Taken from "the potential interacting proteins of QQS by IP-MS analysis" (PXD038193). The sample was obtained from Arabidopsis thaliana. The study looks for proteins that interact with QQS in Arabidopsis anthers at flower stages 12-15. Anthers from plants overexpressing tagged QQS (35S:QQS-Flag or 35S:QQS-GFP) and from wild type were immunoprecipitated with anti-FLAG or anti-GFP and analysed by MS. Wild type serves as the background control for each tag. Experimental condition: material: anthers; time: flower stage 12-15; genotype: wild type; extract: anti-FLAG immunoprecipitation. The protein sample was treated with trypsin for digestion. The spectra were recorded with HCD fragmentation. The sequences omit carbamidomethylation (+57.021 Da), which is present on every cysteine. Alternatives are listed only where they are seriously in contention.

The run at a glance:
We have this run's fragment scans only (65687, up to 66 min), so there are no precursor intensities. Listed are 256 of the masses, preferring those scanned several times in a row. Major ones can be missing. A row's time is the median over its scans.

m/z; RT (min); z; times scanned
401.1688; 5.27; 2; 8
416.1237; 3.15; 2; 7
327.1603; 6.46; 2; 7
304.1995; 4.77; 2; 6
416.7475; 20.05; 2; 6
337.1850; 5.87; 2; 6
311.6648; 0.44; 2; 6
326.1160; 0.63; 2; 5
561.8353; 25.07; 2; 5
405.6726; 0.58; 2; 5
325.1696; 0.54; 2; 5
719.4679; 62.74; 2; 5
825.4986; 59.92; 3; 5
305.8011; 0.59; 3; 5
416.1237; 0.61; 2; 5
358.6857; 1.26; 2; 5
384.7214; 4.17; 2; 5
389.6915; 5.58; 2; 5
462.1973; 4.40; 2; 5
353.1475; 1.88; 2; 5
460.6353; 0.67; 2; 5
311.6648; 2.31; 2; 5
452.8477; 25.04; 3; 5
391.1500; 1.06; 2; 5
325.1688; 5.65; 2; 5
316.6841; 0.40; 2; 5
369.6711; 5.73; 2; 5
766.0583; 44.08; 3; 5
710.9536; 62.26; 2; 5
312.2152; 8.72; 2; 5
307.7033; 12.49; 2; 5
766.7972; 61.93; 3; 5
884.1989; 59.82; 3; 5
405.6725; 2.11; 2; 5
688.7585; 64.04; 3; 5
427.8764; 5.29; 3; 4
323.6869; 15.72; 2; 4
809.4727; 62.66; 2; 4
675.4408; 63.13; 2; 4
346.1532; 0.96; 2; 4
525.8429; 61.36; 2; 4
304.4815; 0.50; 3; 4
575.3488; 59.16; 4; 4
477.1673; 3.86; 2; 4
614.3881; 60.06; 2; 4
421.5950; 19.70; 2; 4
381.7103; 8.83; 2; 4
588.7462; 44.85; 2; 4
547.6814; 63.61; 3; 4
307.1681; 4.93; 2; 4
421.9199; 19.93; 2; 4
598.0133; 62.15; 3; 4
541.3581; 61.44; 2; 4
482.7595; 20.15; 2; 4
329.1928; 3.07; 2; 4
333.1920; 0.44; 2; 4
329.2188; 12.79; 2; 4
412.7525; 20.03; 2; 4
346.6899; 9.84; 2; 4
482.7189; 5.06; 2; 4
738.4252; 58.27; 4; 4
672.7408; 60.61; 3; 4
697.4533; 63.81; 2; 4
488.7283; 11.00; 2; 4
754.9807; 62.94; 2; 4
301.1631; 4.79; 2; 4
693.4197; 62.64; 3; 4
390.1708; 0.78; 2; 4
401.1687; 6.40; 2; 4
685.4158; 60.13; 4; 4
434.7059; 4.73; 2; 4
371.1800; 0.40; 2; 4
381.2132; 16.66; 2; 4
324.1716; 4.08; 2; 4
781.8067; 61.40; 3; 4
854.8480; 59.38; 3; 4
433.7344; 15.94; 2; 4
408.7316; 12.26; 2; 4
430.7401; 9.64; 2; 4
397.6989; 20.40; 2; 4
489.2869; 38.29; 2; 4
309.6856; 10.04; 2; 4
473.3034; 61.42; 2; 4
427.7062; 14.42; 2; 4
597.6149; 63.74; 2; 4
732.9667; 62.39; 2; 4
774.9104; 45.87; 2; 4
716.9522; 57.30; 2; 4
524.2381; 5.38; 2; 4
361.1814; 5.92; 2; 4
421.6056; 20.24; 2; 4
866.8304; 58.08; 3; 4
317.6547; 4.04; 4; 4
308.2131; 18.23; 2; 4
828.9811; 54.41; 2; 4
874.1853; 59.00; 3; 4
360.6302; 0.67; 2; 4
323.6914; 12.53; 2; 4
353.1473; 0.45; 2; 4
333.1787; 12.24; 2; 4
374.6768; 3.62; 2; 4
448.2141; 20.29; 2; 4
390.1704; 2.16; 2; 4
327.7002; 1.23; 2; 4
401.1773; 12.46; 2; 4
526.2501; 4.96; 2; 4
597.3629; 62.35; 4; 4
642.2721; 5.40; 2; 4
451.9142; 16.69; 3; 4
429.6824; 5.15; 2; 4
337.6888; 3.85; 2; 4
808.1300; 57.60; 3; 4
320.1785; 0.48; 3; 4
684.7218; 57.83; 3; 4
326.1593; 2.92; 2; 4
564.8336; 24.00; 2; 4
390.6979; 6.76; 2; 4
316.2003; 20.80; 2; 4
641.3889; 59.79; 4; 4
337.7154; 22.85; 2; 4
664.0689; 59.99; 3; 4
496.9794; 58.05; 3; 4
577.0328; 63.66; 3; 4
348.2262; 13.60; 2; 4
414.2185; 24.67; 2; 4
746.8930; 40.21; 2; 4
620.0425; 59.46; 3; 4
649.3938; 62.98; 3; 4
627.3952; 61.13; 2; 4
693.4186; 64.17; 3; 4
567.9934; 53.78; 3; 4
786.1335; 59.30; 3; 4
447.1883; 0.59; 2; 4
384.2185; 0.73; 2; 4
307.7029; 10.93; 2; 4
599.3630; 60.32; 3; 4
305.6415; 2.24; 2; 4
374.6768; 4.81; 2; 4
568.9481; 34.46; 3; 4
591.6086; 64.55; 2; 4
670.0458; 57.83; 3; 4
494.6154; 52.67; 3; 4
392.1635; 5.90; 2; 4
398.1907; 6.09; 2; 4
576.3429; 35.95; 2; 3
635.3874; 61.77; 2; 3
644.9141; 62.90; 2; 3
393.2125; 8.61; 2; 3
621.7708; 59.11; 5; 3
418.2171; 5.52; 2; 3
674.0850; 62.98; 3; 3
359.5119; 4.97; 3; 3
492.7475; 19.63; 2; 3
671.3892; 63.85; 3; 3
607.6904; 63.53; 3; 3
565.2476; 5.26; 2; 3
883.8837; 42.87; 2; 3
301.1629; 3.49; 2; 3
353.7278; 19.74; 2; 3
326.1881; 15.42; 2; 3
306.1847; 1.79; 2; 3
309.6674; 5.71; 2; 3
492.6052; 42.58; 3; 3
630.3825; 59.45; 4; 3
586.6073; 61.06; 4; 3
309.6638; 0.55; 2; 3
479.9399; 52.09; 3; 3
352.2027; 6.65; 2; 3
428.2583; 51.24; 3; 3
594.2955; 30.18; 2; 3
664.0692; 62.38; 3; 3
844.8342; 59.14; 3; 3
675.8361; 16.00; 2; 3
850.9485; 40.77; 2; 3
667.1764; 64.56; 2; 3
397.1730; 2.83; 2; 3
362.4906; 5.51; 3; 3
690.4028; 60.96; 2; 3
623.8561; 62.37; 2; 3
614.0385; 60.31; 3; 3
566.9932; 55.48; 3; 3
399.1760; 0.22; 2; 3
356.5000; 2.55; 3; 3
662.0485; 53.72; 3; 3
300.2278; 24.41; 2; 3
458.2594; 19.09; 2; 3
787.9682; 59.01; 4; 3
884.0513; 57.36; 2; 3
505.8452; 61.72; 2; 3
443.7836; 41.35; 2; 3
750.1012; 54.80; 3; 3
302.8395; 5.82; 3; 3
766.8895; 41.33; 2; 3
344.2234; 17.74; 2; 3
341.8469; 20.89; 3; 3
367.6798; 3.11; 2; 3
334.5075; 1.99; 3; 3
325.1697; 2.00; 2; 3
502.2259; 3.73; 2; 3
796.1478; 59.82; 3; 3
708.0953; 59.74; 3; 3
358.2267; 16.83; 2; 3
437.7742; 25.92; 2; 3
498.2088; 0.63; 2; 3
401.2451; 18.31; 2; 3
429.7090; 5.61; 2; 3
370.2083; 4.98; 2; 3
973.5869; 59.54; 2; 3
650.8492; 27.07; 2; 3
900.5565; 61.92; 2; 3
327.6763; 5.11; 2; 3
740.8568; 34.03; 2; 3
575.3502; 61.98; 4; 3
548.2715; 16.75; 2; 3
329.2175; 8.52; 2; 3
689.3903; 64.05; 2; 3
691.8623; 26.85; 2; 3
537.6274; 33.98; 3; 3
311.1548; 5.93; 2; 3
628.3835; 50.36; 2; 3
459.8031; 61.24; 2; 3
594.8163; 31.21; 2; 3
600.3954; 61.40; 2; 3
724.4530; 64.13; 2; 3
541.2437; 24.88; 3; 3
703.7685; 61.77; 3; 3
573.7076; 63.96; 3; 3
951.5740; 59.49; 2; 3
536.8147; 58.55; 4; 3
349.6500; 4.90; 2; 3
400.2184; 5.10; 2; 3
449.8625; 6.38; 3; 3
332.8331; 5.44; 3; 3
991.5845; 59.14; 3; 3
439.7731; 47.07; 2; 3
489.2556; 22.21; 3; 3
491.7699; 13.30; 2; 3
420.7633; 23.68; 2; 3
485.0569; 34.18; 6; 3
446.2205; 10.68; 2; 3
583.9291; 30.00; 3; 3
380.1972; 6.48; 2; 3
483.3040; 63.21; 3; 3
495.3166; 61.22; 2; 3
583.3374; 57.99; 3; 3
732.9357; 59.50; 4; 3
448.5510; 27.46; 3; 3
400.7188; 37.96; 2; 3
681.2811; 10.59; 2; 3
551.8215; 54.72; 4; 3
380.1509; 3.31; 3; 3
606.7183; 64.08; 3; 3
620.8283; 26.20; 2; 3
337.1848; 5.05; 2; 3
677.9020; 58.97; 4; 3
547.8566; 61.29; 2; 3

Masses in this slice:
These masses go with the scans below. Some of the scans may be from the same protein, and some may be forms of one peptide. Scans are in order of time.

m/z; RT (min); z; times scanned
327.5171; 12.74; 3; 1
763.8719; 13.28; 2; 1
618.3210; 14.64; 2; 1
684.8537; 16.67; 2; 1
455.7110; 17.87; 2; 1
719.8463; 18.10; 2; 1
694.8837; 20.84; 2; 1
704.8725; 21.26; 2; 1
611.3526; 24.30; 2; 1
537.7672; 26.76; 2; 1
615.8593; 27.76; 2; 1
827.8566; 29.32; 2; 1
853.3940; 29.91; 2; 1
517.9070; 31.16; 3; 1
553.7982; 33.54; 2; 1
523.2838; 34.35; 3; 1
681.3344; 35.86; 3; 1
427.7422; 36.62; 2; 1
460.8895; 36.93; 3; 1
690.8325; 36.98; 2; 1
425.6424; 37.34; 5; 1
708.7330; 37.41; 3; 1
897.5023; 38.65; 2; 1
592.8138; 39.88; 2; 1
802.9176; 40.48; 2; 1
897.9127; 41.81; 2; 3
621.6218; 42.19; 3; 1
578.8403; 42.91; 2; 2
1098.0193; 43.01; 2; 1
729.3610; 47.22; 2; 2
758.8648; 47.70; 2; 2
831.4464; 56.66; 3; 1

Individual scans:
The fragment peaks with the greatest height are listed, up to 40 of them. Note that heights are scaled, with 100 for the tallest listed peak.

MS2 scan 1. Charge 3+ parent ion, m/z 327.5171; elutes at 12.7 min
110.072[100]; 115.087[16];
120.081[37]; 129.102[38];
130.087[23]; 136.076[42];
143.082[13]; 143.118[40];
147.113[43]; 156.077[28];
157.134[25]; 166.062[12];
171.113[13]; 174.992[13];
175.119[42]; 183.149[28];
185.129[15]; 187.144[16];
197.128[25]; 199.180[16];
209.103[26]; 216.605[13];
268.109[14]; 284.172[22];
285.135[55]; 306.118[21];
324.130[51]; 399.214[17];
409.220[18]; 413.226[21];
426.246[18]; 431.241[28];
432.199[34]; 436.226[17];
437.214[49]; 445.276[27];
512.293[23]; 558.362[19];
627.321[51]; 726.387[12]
Best hit: HADIIFHK (secure)
Protein: Inositol 1,3,4-trisphosphate 5/6-kinase 4 (ITPK4, O80568)
Marked peaks: 110.072 imm. H | 120.081 imm. F | 129.102 y1-H2O | 130.087 y1-NH3 | 147.113 y1 | 209.103 b2 | 284.172 y2 | 306.118 b3-H2O | 324.130 b3 | 409.220 a4 | 431.241 y3 | 437.214 b4
Probably mixed in: LAAVDVTHR/3 at m/z 327.85, with 175.119 y1 | 185.129 b2 | 413.226 y3 | 512.293 y4 | 627.321 y5 | 726.387 y6

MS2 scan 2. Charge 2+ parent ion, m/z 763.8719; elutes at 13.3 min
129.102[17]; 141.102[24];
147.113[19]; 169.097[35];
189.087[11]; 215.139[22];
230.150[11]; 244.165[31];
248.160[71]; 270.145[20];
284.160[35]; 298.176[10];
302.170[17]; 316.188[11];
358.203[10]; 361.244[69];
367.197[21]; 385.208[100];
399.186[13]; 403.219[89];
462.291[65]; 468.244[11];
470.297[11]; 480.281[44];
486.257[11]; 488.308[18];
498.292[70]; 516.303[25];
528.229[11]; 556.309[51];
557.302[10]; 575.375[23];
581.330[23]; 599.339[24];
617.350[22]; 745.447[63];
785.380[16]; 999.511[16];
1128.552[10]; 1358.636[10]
Best hit: PATEETINDPTNPK (secure)
Protein: 4-alpha-glucanotransferase DPE2 (DPE2, Q8RXD9)
Marked peaks: 129.102 y1-H2O | 141.102 a2 | 147.113 y1 | 169.097 b2 | 244.165 y2 | 270.145 b3 | 399.186 b4 | 528.229 b5 | 556.309 y5 | 785.380 y7 | 999.511 y9 | 1128.552 y10 | 1358.636 y12

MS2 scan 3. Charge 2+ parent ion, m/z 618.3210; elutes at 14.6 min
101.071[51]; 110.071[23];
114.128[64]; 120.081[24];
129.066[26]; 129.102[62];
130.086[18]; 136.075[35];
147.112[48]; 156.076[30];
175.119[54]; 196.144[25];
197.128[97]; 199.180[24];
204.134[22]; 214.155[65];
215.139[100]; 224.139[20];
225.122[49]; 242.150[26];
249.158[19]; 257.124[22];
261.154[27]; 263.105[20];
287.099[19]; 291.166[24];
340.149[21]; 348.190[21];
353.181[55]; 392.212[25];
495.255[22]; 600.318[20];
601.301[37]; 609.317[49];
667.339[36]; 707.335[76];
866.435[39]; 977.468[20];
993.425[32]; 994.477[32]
Best hit: QIQAQFQTSGK (secure)
Protein: Enhancer of mRNA-decapping protein 4 (VCS, Q9LTT8)
Marked peaks: 101.071 a1 | 120.081 imm. F | 129.102 y1-H2O | 130.086 y1-NH3 | 147.112 y1 | 204.134 y2 | 214.155 a2 | 224.139 b2-H2O | 225.122 b2-NH3 | 242.150 b2 | 291.166 y3 | 353.181 b3-NH3 | 392.212 y4 | 609.317 prec-H2O^2+ | 667.339 y6 | 866.435 y8 | 977.468 y9-NH3

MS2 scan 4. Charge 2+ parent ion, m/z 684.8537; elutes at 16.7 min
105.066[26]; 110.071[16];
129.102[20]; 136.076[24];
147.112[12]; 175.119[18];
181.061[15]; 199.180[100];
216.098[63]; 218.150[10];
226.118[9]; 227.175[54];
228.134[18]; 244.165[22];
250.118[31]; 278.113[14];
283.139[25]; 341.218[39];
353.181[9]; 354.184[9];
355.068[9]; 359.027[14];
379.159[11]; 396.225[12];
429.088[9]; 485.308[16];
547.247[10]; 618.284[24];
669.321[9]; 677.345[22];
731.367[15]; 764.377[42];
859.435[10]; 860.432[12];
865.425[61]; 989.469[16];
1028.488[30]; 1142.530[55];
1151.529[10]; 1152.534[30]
Best hit: ILNYTSGTTSSPK (secure)
Protein: Probable acyl-activating enzyme 9 (AEE9, Q9LPK6)
Marked peaks: 129.102 y1-H2O | 136.076 imm. Y | 147.112 y1 | 199.180 a2 | 227.175 b2 | 228.134 internal-LN | 244.165 y2 | 250.118 internal-NY-CO | 278.113 internal-NY | 341.218 b3 | 379.159 internal-NYT | 677.345 y7 | 731.367 b7-H2O | 764.377 y8 | 865.425 y9 | 1028.488 y10 | 1142.530 y11

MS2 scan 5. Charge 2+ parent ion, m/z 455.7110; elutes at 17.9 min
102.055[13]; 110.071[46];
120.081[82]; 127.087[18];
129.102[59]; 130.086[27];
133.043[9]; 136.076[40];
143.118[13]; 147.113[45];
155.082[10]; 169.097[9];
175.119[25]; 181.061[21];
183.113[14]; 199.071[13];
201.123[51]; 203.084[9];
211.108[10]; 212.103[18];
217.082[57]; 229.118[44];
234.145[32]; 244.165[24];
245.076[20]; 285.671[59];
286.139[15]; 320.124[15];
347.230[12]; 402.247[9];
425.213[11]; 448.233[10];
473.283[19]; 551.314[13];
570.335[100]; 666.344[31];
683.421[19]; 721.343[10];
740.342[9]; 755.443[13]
Best hit: DEDGFLSK (secure)
Protein: Probable peroxygenase 3 (PXG3, O22788)
Marked peaks: 102.055 imm. E | 120.081 imm. F | 129.102 y1-H2O | 130.086 y1-NH3 | 147.113 y1 | 217.082 a2 | 234.145 y2 | 245.076 b2 | 320.124 internal-DGF | 347.230 y3 | 551.314 y5 | 666.344 y6

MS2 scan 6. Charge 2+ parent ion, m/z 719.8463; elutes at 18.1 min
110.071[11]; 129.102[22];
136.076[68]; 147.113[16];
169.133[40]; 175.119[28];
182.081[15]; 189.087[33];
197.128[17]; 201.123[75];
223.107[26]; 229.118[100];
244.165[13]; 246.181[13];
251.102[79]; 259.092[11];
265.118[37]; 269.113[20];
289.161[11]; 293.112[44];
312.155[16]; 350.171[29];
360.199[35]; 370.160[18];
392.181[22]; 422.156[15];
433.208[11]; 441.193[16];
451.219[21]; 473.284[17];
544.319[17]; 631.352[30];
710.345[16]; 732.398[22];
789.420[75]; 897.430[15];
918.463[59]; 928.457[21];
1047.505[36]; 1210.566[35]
Best hit: VEYEEGTSAIANR (secure)
Protein: Phenylalanine ammonia-lyase 4 (PAL4, Q9SS45)
Marked peaks: 136.076 imm. Y | 175.119 y1 | 189.087 internal-TS | 201.123 a2 | 229.118 b2 | 259.092 internal-EE | 265.118 internal-EY-CO | 289.161 y2 | 293.112 internal-EY | 360.199 y3 | 392.181 b3 | 422.156 internal-EYE | 451.219 y9-NH3^2+ | 473.284 y4 | 544.319 y5 | 631.352 y6 | 732.398 y7 | 789.420 y8 | 918.463 y9 | 1047.505 y10 | 1210.566 y11

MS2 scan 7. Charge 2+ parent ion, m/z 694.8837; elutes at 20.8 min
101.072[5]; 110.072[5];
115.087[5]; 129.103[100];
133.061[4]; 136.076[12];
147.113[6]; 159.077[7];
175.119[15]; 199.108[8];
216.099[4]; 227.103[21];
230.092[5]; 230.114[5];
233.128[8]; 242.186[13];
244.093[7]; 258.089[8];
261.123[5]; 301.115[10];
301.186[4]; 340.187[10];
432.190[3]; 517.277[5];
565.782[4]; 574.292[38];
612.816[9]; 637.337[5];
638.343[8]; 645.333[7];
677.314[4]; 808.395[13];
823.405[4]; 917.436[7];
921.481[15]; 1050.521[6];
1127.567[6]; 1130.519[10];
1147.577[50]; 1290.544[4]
Best hit: LKPELYQEVNR (secure)
Protein: Beta-ureidopropionase (PYD3, Q8H183)
Marked peaks: 101.072 imm. Q | 136.076 imm. Y | 175.119 y1 | 242.186 b2 | 340.187 internal-PEL | 517.277 y4 | 565.782 y9-NH3^2+ | 574.292 y9^2+ | 638.343 y10^2+ | 645.333 y5 | 808.395 y6 | 921.481 y7 | 1050.521 y8 | 1147.577 y9

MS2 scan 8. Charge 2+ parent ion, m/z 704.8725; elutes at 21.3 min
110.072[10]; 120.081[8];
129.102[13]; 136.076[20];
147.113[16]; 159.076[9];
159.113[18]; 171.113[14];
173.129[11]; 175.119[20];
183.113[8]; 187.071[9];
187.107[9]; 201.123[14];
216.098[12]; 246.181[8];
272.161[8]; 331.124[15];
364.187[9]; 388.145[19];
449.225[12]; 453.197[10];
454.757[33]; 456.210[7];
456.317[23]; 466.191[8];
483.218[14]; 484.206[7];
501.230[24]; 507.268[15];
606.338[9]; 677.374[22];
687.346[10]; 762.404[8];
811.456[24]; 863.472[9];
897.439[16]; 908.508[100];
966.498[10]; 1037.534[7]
Best hit: IGTNDPPEEPIVK (secure)
Protein: Enhancer of mRNA-decapping protein 4 (VCS, Q9LTT8)
Marked peaks: 129.102 y1-H2O | 147.113 y1 | 159.076 internal-GT | 171.113 b2 | 216.098 internal-TN | 246.181 y2 | 272.161 b3 | 331.124 internal-TND | 388.145 internal-GTND | 453.197 internal-PPEE | 454.757 y8^2+ | 456.317 y4 | 483.218 b5-H2O | 484.206 b5-NH3 | 501.230 b5 | 811.456 y7 | 908.508 y8

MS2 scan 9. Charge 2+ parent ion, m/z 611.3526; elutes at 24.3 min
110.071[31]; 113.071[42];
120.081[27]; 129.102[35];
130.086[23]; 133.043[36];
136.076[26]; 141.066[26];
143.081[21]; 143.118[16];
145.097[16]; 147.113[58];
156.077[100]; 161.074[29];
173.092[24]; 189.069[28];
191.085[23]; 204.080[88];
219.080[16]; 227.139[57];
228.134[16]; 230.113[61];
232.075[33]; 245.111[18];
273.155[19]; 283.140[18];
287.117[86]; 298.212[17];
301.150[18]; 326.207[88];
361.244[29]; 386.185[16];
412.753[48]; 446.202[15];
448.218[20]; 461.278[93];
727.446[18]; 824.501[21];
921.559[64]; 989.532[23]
Best hit: TAGAPPPAAIISR (probable)
Protein: Probable acyl-activating enzyme 9 (AEE9, Q9LPK6)
Marked peaks: 145.097 a2 | 173.092 b2 | 230.113 b3 | 273.155 a4 | 283.140 b4-H2O | 298.212 internal-AII | 301.150 b4 | 412.753 y8^2+ | 461.278 y9^2+ | 727.446 y7 | 824.501 y8 | 921.559 y9

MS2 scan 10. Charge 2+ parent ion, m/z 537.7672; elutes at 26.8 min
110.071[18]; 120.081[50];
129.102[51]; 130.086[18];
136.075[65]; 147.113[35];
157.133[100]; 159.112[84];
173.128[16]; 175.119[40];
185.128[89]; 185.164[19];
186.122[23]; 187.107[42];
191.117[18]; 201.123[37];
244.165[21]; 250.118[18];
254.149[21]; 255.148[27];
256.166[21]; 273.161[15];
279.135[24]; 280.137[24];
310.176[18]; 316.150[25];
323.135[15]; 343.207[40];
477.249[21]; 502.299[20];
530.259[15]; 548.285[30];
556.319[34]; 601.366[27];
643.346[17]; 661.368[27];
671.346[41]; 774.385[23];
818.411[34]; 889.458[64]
Best hit: GGSVMLGYYK (probable)
Protein: Probable acyl-activating enzyme 9 (AEE9, Q9LPK6) (or a close relative)
Marked peaks: 129.102 y1-H2O | 130.086 y1-NH3 | 136.075 imm. Y | 147.113 y1 | 310.176 y2 | 530.259 y4 | 643.346 y5 | 774.385 y6
Probably mixed in: SVEVIAGCLK/2 at m/z 538.29, with 187.107 b2 | 316.150 b3 | 477.249 y4 | 548.285 y5 | 661.368 y6

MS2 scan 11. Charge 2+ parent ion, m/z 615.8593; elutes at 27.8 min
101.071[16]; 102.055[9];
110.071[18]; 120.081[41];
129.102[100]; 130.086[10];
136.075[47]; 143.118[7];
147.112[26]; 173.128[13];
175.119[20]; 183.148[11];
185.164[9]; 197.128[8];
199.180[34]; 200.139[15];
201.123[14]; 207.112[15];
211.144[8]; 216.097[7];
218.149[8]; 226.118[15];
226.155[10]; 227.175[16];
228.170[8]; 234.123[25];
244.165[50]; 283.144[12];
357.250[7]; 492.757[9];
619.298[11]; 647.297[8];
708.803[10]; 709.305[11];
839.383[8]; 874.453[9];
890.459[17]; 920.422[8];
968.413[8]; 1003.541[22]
Best hit: KVIFQEELPK (secure)
Protein: Probable acyl-activating enzyme 9 (AEE9, Q9LPK6) (or a close relative)
Marked peaks: 101.071 imm. Q | 102.055 imm. E | 120.081 imm. F | 129.102 y1-H2O | 130.086 y1-NH3 | 147.112 y1 | 211.144 b2-NH3 | 226.155 y2-H2O | 228.170 b2 | 244.165 y2 | 357.250 y3 | 890.459 y7 | 1003.541 y8

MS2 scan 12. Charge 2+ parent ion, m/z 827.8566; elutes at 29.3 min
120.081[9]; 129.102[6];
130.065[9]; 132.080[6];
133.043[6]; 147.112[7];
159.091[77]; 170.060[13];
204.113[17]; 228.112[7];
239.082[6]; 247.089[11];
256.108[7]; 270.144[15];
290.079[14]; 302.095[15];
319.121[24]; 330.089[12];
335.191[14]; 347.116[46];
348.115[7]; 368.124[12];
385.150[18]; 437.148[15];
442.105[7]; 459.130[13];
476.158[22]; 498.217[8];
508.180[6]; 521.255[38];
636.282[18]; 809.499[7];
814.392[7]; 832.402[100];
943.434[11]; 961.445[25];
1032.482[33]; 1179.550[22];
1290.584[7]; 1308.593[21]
Best hit: WCEFAEPVDGESTK (secure)
Protein: Beta-ureidopropionase (PYD3, Q8H183)
Marked peaks: 120.081 imm. F | 129.102 y1-H2O | 133.043 imm. C(cam) | 147.112 y1 | 159.091 imm. W | 290.079 internal-CE | 302.095 internal-DGE | 319.121 a2 | 335.191 y3 | 347.116 b2 | 437.148 internal-CEF | 476.158 b3 | 498.217 internal-PVDGE | 521.255 y5 | 636.282 y6 | 814.392 y8-H2O | 832.402 y8 | 943.434 y9-H2O | 961.445 y9 | 1032.482 y10 | 1179.550 y11 | 1290.584 y12-H2O | 1308.593 y12

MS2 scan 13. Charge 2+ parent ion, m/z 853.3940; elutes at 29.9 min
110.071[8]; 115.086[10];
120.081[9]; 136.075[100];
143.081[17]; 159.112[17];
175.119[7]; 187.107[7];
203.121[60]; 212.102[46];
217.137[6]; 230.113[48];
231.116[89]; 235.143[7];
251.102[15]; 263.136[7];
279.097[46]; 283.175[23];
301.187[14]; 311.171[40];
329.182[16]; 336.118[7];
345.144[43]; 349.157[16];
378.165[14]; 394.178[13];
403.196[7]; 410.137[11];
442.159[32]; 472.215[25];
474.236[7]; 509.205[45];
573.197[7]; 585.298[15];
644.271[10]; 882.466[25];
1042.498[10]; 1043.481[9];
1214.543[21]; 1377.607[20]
Best hit: AASVYGDCPSILHTTN (secure)
Protein: Probable acyl-activating enzyme 9 (AEE9, Q9LPK6)
Marked peaks: 110.071 imm. H | 115.086 a2 | 136.075 imm. Y | 143.081 b2 | 159.112 internal-SV-CO | 187.107 internal-SV | 212.102 b3-H2O | 230.113 b3 | 235.143 internal-VY-CO | 263.136 internal-VY | 301.187 a4 | 311.171 b4-H2O | 329.182 b4 | 336.118 internal-YGD | 472.215 y4 | 474.236 b5-H2O | 585.298 y5 | 882.466 y8 | 1042.498 y9 | 1214.543 y11 | 1377.607 y12

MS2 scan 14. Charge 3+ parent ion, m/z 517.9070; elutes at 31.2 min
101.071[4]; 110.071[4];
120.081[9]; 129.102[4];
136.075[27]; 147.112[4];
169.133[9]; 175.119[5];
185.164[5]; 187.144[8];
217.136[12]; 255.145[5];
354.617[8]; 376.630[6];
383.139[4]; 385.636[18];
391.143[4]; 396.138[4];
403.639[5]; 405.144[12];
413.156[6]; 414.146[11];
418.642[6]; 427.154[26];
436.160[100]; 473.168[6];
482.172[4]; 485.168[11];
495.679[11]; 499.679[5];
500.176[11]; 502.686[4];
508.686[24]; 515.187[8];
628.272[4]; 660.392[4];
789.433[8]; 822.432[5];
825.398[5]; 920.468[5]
Best hit: HDFDLQAASFSADK (uncertain)
Protein: Beta-ureidopropionase (PYD3, Q8H183), if the peptide is right
Marked peaks: 101.071 imm. Q | 110.071 imm. H | 120.081 imm. F | 129.102 y1-H2O | 147.112 y1 | 515.187 b4 | 628.272 b5

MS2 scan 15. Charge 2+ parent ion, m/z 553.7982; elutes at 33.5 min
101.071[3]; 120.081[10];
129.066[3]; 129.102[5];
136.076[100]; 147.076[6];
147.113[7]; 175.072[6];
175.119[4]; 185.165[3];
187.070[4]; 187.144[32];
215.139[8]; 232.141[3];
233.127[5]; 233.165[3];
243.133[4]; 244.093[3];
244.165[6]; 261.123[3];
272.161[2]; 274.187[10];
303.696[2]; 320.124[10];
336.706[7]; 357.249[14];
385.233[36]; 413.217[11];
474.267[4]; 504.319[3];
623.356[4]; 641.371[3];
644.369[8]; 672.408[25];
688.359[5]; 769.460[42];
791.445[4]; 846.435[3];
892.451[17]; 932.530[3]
Best hit: SSYPPAFPLK (probable)
Protein: Glyoxylate/succinic semialdehyde reductase 1 (GLYR1, Q9LSV0)
Marked peaks: 120.081 imm. F | 129.102 y1-H2O | 136.076 imm. Y | 147.076 a2 | 147.113 y1 | 175.072 b2 | 233.127 internal-YP-CO | 261.123 internal-YP | 320.124 b3-H2O | 336.706 y6^2+ | 357.249 y3 | 385.233 y7^2+ | 413.217 internal-PPAF | 504.319 y4 | 623.356 internal-PPAFPL | 672.408 y6 | 769.460 y7 | 932.530 y8

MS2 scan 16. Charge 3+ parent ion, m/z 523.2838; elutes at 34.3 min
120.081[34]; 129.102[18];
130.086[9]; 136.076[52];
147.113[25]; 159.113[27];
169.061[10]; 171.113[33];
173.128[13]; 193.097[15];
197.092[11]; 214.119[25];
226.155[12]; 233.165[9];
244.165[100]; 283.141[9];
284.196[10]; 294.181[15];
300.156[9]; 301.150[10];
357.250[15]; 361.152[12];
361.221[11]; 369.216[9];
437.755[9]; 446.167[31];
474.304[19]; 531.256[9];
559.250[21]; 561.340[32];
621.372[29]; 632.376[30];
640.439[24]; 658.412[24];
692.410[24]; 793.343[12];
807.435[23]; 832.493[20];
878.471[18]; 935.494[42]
Best hit: SVEHDGVSVGEIVLK (uncertain)
Protein: Probable acyl-activating enzyme 9 (AEE9, Q9LPK6), if the peptide is right
Marked peaks: 129.102 y1-H2O | 130.086 y1-NH3 | 147.113 y1 | 159.113 a2 | 658.412 y6 | 793.343 b8-H2O

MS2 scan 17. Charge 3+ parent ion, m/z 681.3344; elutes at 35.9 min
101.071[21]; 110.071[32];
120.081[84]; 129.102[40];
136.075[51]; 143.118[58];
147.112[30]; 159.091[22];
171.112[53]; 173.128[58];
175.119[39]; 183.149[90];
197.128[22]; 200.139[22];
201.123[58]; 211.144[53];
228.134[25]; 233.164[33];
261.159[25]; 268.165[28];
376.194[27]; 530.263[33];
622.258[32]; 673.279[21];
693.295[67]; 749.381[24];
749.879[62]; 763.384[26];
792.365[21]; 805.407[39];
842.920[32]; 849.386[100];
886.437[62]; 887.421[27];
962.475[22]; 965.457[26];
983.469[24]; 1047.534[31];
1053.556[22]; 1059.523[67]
Best hit: ALHGGNFQGTPIGVAMDNSR (probable)
Protein: Phenylalanine ammonia-lyase 4 (PAL4, Q9SS45)
Marked peaks: 101.071 imm. Q | 110.071 imm. H | 120.081 imm. F | 175.119 y1 | 228.134 internal-GVA | 268.165 internal-PIG | 376.194 y3 | 530.263 y10^2+ | 622.258 y5 | 693.295 y6 | 792.365 y7 | 849.386 y8 | 962.475 y9 | 965.457 b10-H2O | 983.469 b10 | 1059.523 y10

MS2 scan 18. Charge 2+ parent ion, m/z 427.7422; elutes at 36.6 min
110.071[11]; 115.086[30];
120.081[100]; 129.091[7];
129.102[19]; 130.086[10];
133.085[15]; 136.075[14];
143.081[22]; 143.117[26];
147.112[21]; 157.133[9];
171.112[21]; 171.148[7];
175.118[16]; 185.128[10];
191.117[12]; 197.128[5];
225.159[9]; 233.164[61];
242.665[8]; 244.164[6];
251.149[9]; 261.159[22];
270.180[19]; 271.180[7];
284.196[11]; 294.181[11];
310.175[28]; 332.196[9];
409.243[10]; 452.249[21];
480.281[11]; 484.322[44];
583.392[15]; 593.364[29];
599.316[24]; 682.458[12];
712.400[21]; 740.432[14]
Best hit: AALFSAFK (secure)
Protein: Proteasome assembly chaperone 2 (At3g18940, A0A5S9XDH9)
Marked peaks: 115.086 a2 | 120.081 imm. F | 129.102 y1-H2O | 130.086 y1-NH3 | 143.081 b2 | 147.112 y1 | 294.181 y2 | 332.196 internal-ALF | 452.249 y4 | 599.316 y5 | 712.400 y6

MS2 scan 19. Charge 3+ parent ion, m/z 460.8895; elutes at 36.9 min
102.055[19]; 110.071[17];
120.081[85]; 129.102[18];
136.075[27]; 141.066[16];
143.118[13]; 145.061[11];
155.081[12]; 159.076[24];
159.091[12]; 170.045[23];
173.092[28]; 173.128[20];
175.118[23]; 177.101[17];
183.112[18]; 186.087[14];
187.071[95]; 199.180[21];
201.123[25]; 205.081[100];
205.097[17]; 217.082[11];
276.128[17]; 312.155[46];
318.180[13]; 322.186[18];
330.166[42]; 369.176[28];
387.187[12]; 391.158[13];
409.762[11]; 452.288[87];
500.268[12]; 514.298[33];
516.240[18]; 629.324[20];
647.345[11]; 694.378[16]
Best hit: AEWDHLDPLER (probable)
Protein: Probable acyl-activating enzyme 9 (AEE9, Q9LPK6)
Marked peaks: 102.055 imm. E | 110.071 imm. H | 159.091 imm. W | 173.092 a2 | 175.118 y1 | 514.298 y4 | 629.324 y5

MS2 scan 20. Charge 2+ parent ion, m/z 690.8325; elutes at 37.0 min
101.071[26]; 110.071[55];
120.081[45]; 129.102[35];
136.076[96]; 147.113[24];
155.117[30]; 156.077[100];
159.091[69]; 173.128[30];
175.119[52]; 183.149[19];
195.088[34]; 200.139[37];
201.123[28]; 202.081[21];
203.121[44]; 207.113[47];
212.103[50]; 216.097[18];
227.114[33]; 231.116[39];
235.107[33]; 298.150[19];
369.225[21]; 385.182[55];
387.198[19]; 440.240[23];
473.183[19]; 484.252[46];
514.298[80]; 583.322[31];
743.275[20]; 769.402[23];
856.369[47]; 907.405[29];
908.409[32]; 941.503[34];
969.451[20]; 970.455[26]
Best hit: AEWDHLDPLER (probable)
Protein: Probable acyl-activating enzyme 9 (AEE9, Q9LPK6)
Marked peaks: 110.071 imm. H | 159.091 imm. W | 175.119 y1 | 440.240 y7^2+ | 514.298 y4

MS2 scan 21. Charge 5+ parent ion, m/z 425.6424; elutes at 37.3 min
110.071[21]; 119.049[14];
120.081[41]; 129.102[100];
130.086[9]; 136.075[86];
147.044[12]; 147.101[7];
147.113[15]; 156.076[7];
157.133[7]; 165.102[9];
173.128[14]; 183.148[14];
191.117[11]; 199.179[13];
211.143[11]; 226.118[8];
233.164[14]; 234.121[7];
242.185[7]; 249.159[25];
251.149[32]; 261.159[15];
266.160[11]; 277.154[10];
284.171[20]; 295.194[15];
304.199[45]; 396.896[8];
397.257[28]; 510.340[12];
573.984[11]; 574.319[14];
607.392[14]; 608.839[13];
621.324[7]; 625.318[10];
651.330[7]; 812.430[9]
Best hit: YIKPDFKPQVVSDPLLHK (probable)
Protein: Beta-ureidopropionase (PYD3, Q8H183)
Marked peaks: 110.071 imm. H | 120.081 imm. F | 129.102 y1-H2O | 130.086 y1-NH3 | 136.075 imm. Y | 147.113 y1 | 183.148 internal-PL-CO | 211.143 internal-PL | 226.118 internal-PQ | 242.185 internal-IK | 249.159 a2 | 251.149 internal-LH | 266.160 y2-H2O | 277.154 b2 | 284.171 y2 | 304.199 y5^2+ | 397.257 y3 | 510.340 y4 | 573.984 y15^3+ | 574.319 y15^3+ isotope | 607.392 y5 | 608.839 b10^2+

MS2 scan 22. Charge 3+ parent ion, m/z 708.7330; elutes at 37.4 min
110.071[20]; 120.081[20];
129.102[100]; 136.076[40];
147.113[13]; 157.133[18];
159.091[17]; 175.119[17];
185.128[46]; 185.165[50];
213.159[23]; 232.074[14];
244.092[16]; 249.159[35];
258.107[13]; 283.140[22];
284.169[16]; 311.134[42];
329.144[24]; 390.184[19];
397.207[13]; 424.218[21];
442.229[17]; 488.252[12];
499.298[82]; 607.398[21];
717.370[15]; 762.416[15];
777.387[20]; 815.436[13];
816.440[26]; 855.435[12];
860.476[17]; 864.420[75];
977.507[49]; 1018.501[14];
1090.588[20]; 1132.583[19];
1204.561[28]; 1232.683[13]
The same neutral mass as scan 21, in a different charge state and at about the same time. Recurring here: that scan's y1, y2 and y5.
Best hit: YIKPDFKPQVVSDPLLHK (probable)
Protein: Beta-ureidopropionase (PYD3, Q8H183)
Marked peaks: 110.071 imm. H | 120.081 imm. F | 129.102 y1-H2O | 136.076 imm. Y | 147.113 y1 | 249.159 a2 | 284.169 y2 | 607.398 y5 | 860.476 y15^2+ | 1232.683 y11

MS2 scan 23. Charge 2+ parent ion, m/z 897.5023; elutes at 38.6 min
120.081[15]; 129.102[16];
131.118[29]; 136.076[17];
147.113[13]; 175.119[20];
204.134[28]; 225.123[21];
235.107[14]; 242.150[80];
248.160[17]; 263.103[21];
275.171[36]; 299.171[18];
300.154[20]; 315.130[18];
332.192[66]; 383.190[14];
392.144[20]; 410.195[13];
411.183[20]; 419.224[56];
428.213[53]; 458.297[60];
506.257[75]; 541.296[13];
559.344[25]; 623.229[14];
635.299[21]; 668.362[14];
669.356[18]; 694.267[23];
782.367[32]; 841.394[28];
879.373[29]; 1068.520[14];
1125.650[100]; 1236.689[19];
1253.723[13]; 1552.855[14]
Best hit: LQGEIQPQLEVTPITK (secure)
Protein: Enhancer of mRNA-decapping protein 4 (VCS, Q9LTT8) (or a close relative)
Marked peaks: 129.102 y1-H2O | 147.113 y1 | 225.123 b2-NH3 | 242.150 b2 | 248.160 y2 | 299.171 b3 | 300.154 internal-GEI | 315.130 internal-QGE | 411.183 b4-NH3 | 428.213 b4 | 458.297 y4 | 541.296 b5 | 559.344 y5 | 668.362 internal-PQLEVT | 669.356 b6 | 1125.650 y10 | 1236.689 y11-NH3 | 1552.855 y14

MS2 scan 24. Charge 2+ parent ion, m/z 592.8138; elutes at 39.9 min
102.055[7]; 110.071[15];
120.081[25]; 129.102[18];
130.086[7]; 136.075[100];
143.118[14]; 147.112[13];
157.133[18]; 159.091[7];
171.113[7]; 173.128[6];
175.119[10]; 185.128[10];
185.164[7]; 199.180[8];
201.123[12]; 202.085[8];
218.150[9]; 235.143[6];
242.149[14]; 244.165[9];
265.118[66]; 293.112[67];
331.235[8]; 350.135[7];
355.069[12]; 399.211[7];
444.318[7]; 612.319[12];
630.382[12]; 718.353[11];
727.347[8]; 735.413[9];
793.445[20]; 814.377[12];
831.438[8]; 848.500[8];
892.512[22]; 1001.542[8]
Best hit: YEVYADLLAK (secure)
Protein: Beta-ureidopropionase (PYD3, Q8H183)
Marked peaks: 102.055 imm. E | 129.102 y1-H2O | 130.086 y1-NH3 | 136.075 imm. Y | 147.112 y1 | 157.133 internal-LA-CO | 185.128 internal-LA | 201.123 y2-NH3 | 218.150 y2 | 265.118 a2 | 293.112 b2 | 331.235 y3 | 350.135 internal-YAD | 444.318 y4 | 630.382 y6 | 793.445 y7 | 892.512 y8

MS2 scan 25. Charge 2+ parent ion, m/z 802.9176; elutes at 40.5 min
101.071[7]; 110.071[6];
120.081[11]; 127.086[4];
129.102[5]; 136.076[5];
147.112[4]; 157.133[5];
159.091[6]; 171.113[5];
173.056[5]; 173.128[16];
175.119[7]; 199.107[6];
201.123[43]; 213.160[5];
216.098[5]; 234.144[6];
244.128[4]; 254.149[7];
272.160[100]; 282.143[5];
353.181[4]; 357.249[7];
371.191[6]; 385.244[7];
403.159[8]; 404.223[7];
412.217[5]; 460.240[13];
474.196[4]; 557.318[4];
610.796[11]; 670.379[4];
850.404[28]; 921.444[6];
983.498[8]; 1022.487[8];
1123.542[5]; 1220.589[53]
Best hit: SIALPTTAPFSDQTR (secure)
Protein: Beta-ureidopropionase (PYD3, Q8H183)
Marked peaks: 101.071 imm. Q | 120.081 imm. F | 171.113 internal-PT-CO | 173.128 a2 | 175.119 y1 | 199.107 internal-PT | 201.123 b2 | 254.149 b3-H2O | 272.160 b3 | 357.249 a4 | 371.191 internal-PTTA | 385.244 b4 | 404.223 y3 | 610.796 y11^2+ | 850.404 y7 | 921.444 y8 | 1022.487 y9 | 1123.542 y10 | 1220.589 y11

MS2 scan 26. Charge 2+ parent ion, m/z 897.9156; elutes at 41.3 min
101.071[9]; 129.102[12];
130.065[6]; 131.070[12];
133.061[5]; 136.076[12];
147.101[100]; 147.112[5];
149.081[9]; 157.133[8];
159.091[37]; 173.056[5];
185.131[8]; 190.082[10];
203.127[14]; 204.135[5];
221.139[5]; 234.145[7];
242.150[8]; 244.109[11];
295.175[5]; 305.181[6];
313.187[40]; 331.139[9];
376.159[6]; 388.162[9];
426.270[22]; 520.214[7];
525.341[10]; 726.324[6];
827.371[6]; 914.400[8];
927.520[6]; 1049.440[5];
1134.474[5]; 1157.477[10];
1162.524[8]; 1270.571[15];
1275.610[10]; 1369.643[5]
Best hit: ATDEILSIELNCSDSK (outside chance)
Protein: Inositol 1,3,4-trisphosphate 5/6-kinase 4 (ITPK4, O80568), if the peptide is right
Marked peaks: 129.102 y1-H2O | 147.112 y1 | 234.145 y2
Probably mixed in: AIQLVLDQSTGCGFASK/2 at m/z 897.96, with 305.181 y3 | 313.187 b3 | 426.270 b4 | 525.341 b5 | 726.324 y7 | 827.371 y8 | 914.400 y9 | 1270.571 y12 | 1369.643 y13

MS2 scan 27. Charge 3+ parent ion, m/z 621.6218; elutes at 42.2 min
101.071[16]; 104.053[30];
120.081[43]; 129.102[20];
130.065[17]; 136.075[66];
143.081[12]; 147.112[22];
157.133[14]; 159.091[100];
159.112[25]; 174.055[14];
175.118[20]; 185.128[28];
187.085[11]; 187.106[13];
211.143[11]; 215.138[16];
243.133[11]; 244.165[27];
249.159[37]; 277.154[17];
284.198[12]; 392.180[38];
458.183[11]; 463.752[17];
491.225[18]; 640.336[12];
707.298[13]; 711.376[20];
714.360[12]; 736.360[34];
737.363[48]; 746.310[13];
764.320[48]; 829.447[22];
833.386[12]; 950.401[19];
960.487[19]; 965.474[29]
Best hit: AGGAQAIAAMAWGTDSCPK (probable)
Protein: Histidinol dehydrogenase, chloroplastic (HISN8, Q9C5U8)
Marked peaks: 101.071 a2 | 104.053 imm. M | 129.102 y1-H2O | 147.112 y1 | 159.091 imm. W | 244.165 y2 | 491.225 y4 | 640.336 b8 | 707.298 y6 | 711.376 b9 | 746.310 y7-H2O | 764.320 y7 | 950.401 y8

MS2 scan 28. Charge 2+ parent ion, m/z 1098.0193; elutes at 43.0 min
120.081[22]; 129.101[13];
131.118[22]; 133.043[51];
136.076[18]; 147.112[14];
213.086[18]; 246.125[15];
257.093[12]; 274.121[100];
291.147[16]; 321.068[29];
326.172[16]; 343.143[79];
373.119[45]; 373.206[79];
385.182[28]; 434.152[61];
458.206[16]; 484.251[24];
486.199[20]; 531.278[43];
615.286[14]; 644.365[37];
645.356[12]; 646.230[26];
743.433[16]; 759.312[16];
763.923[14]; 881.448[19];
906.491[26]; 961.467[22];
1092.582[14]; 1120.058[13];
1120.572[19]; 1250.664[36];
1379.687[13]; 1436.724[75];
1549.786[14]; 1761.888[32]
Best hit: ICCPDIGEGTSVYVLGTPEK (secure)
Protein: 4-alpha-glucanotransferase DPE2 (DPE2, Q8RXD9)
Marked peaks: 129.101 y1-H2O | 133.043 imm. C(cam) | 136.076 imm. Y | 147.112 y1 | 213.086 internal-PD | 246.125 a2 | 274.121 b2 | 321.068 internal-CC | 326.172 internal-PDI | 373.119 internal-CPD | 373.206 y3 | 434.152 b3 | 486.199 internal-CPDI | 531.278 y5 | 644.365 y6 | 646.230 b5 | 743.433 y7 | 759.312 b6 | 881.448 y17^2+ | 906.491 y8 | 961.467 y18^2+ | 1092.582 y10 | 1250.664 y12 | 1379.687 y13 | 1436.724 y14 | 1549.786 y15 | 1761.888 y17

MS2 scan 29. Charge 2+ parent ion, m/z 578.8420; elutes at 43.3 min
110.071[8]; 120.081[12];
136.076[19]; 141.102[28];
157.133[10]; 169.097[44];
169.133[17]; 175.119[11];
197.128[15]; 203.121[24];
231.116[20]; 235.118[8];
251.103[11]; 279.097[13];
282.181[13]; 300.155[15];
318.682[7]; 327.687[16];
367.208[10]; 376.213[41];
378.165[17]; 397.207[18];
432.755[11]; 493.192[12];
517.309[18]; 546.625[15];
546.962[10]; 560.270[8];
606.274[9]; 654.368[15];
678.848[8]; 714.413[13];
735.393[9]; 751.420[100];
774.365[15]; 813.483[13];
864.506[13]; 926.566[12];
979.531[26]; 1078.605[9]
Best hit: MVIVSPILER (probable)
Protein: Beta-ureidopropionase (PYD3, Q8H183)
Marked peaks: 175.119 y1 | 203.121 a2 | 231.116 b2 | 714.413 y6 | 813.483 y7 | 926.566 y8

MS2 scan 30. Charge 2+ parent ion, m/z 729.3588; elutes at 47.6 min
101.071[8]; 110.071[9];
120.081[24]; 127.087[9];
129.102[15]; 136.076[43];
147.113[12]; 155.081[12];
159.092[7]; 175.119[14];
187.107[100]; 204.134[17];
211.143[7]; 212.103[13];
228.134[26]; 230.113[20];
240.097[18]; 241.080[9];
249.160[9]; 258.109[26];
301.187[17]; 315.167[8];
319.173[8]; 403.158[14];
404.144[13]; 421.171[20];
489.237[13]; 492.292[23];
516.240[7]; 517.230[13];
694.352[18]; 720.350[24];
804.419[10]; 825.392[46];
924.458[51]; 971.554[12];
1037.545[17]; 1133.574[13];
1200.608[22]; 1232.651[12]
Best hit: QEYIVMSDGLFR (secure)
Protein: 4-alpha-glucanotransferase DPE2 (DPE2, Q8RXD9)
Marked peaks: 101.071 a1 | 120.081 imm. F | 136.076 imm. Y | 175.119 y1 | 230.113 a2 | 240.097 b2-H2O | 241.080 b2-NH3 | 258.109 b2 | 403.158 b3-H2O | 404.144 b3-NH3 | 421.171 b3 | 492.292 y4 | 516.240 b4-H2O | 517.230 b4-NH3 | 694.352 y6 | 720.350 prec-H2O^2+ | 825.392 y7 | 924.458 y8 | 1037.545 y9 | 1200.608 y10

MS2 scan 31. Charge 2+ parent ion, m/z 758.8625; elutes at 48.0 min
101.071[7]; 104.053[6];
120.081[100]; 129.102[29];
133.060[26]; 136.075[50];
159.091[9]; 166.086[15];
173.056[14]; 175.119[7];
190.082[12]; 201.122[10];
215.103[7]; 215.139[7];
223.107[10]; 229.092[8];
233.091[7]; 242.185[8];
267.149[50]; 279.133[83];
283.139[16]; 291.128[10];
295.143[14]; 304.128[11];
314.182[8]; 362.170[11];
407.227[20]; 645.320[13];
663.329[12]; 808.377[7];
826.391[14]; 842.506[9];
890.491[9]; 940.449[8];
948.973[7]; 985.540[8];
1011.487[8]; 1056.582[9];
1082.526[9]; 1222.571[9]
Best hit: FFSENEGWLKPY (outside chance)
Protein: 4-alpha-glucanotransferase DPE2 (DPE2, Q8RXD9), if the peptide is right
Marked peaks: 120.081 imm. F | 136.075 imm. Y | 159.091 imm. W | 242.185 internal-LK | 267.149 a2 | 279.133 y2 | 295.143 b2 | 407.227 y3 | 1222.571 y10

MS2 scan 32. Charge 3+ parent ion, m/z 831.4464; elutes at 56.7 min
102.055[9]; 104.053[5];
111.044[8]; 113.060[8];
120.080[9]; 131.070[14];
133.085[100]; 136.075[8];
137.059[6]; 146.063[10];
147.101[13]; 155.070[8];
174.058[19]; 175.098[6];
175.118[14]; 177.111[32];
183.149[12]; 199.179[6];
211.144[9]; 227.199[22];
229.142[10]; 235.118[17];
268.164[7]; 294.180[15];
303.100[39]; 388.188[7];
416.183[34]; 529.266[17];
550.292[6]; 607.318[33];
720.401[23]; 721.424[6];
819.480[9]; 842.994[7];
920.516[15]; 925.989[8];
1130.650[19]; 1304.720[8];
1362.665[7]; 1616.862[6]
Best hit: (+42.01)-MELLLPHPSNSTPLTVLGFLDR (secure)
Protein: Probable acyl-activating enzyme 9 (AEE9, Q9LPK6) (or a close relative)
Marked peaks: 102.055 imm. E | 104.053 imm. M | 120.080 imm. F | 146.063 a1 | 174.058 b1 | 175.118 y1 | 183.149 internal-LP-CO | 211.144 internal-LP | 235.118 internal-PH | 303.100 b2 | 388.188 a3 | 416.183 b3 | 529.266 b4 | 550.292 y4 | 607.318 y5 | 720.401 y6 | 920.516 y8 | 925.989 y17^2+ | 1130.650 y10 | 1362.665 b12 | 1616.862 y15

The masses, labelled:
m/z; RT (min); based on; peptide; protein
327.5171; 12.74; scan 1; HADIIFHK; ITPK4
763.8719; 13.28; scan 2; PATEETINDPTNPK; DPE2
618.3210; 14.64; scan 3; QIQAQFQTSGK; VCS
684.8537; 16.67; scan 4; ILNYTSGTTSSPK; AEE9
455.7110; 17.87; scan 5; DEDGFLSK; PXG3
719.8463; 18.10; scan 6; VEYEEGTSAIANR; PAL4
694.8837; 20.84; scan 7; LKPELYQEVNR; PYD3
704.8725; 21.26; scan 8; IGTNDPPEEPIVK; VCS
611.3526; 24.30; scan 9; TAGAPPPAAIISR; AEE9
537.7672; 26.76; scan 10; GGSVMLGYYK; AEE9 (or a close relative)
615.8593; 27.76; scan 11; KVIFQEELPK; AEE9 (or a close relative)
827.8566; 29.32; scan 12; WCEFAEPVDGESTK; PYD3
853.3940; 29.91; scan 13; AASVYGDCPSILHTTN; AEE9
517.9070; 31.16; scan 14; HDFDLQAASFSADK (uncertain); PYD3, if the peptide is right
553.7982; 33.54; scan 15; SSYPPAFPLK; GLYR1
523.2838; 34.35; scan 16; SVEHDGVSVGEIVLK (uncertain); AEE9, if the peptide is right
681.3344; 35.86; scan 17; ALHGGNFQGTPIGVAMDNSR; PAL4
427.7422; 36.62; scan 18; AALFSAFK; Proteasome assembly chaperone 2 (A0A5S9XDH9)
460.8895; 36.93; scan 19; AEWDHLDPLER; AEE9
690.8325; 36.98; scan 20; AEWDHLDPLER; AEE9
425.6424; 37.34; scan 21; YIKPDFKPQVVSDPLLHK; PYD3
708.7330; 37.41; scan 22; YIKPDFKPQVVSDPLLHK; PYD3
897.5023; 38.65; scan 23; LQGEIQPQLEVTPITK; VCS (or a close relative)
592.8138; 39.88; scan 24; YEVYADLLAK; PYD3
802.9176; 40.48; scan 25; SIALPTTAPFSDQTR; PYD3
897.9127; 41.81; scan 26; ATDEILSIELNCSDSK (only a guess); ITPK4, if the peptide is right
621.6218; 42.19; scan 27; AGGAQAIAAMAWGTDSCPK; HISN8
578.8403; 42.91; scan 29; MVIVSPILER; PYD3
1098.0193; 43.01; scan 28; ICCPDIGEGTSVYVLGTPEK; DPE2
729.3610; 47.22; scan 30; QEYIVMSDGLFR; DPE2
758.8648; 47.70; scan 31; FFSENEGWLKPY (only a guess); DPE2, if the peptide is right
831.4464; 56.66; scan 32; (+42.01)-MELLLPHPSNSTPLTVLGFLDR; AEE9 (or a close relative)

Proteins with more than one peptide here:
- Scans 2, 28 and 30: 3 peptides of 4-alpha-glucanotransferase DPE2 (DPE2, Q8RXD9). These scans cover residues 169-188, 253-264 and 881-894 of its 955 residues. Scan 31 may belong here too.
- Scans 3, 8 and 23: 3 peptides of Enhancer of mRNA-decapping protein 4 (VCS, Q9LTT8). These scans cover residues 176-191, 525-537 and 1077-1087 of its 1344 residues. 1 of the peptides could also come from a close relative.
- Scans 4, 9, 10, 11, 13, 19, 20 and 32: 7 peptides of Probable acyl-activating enzyme 9 (AEE9, Q9LPK6). These scans cover residues 1-38, 191-203, 306-318, 346-356, 398-407 and 522-531 of its 550 residues. 3 of the peptides could also come from a close relative. Scan 16 may belong here too.
- Scans 6 and 17: 2 peptides of Phenylalanine ammonia-lyase 4 (PAL4, Q9SS45). These scans cover residues 385-404 and 630-642 of its 707 residues.
- Scans 7, 12, 21, 22, 24, 25 and 29: 6 peptides of Beta-ureidopropionase (PYD3, Q8H183). These scans cover residues 31-41, 98-112, 152-165, 176-185 and 378-405 of its 408 residues. Scan 14 may belong here too.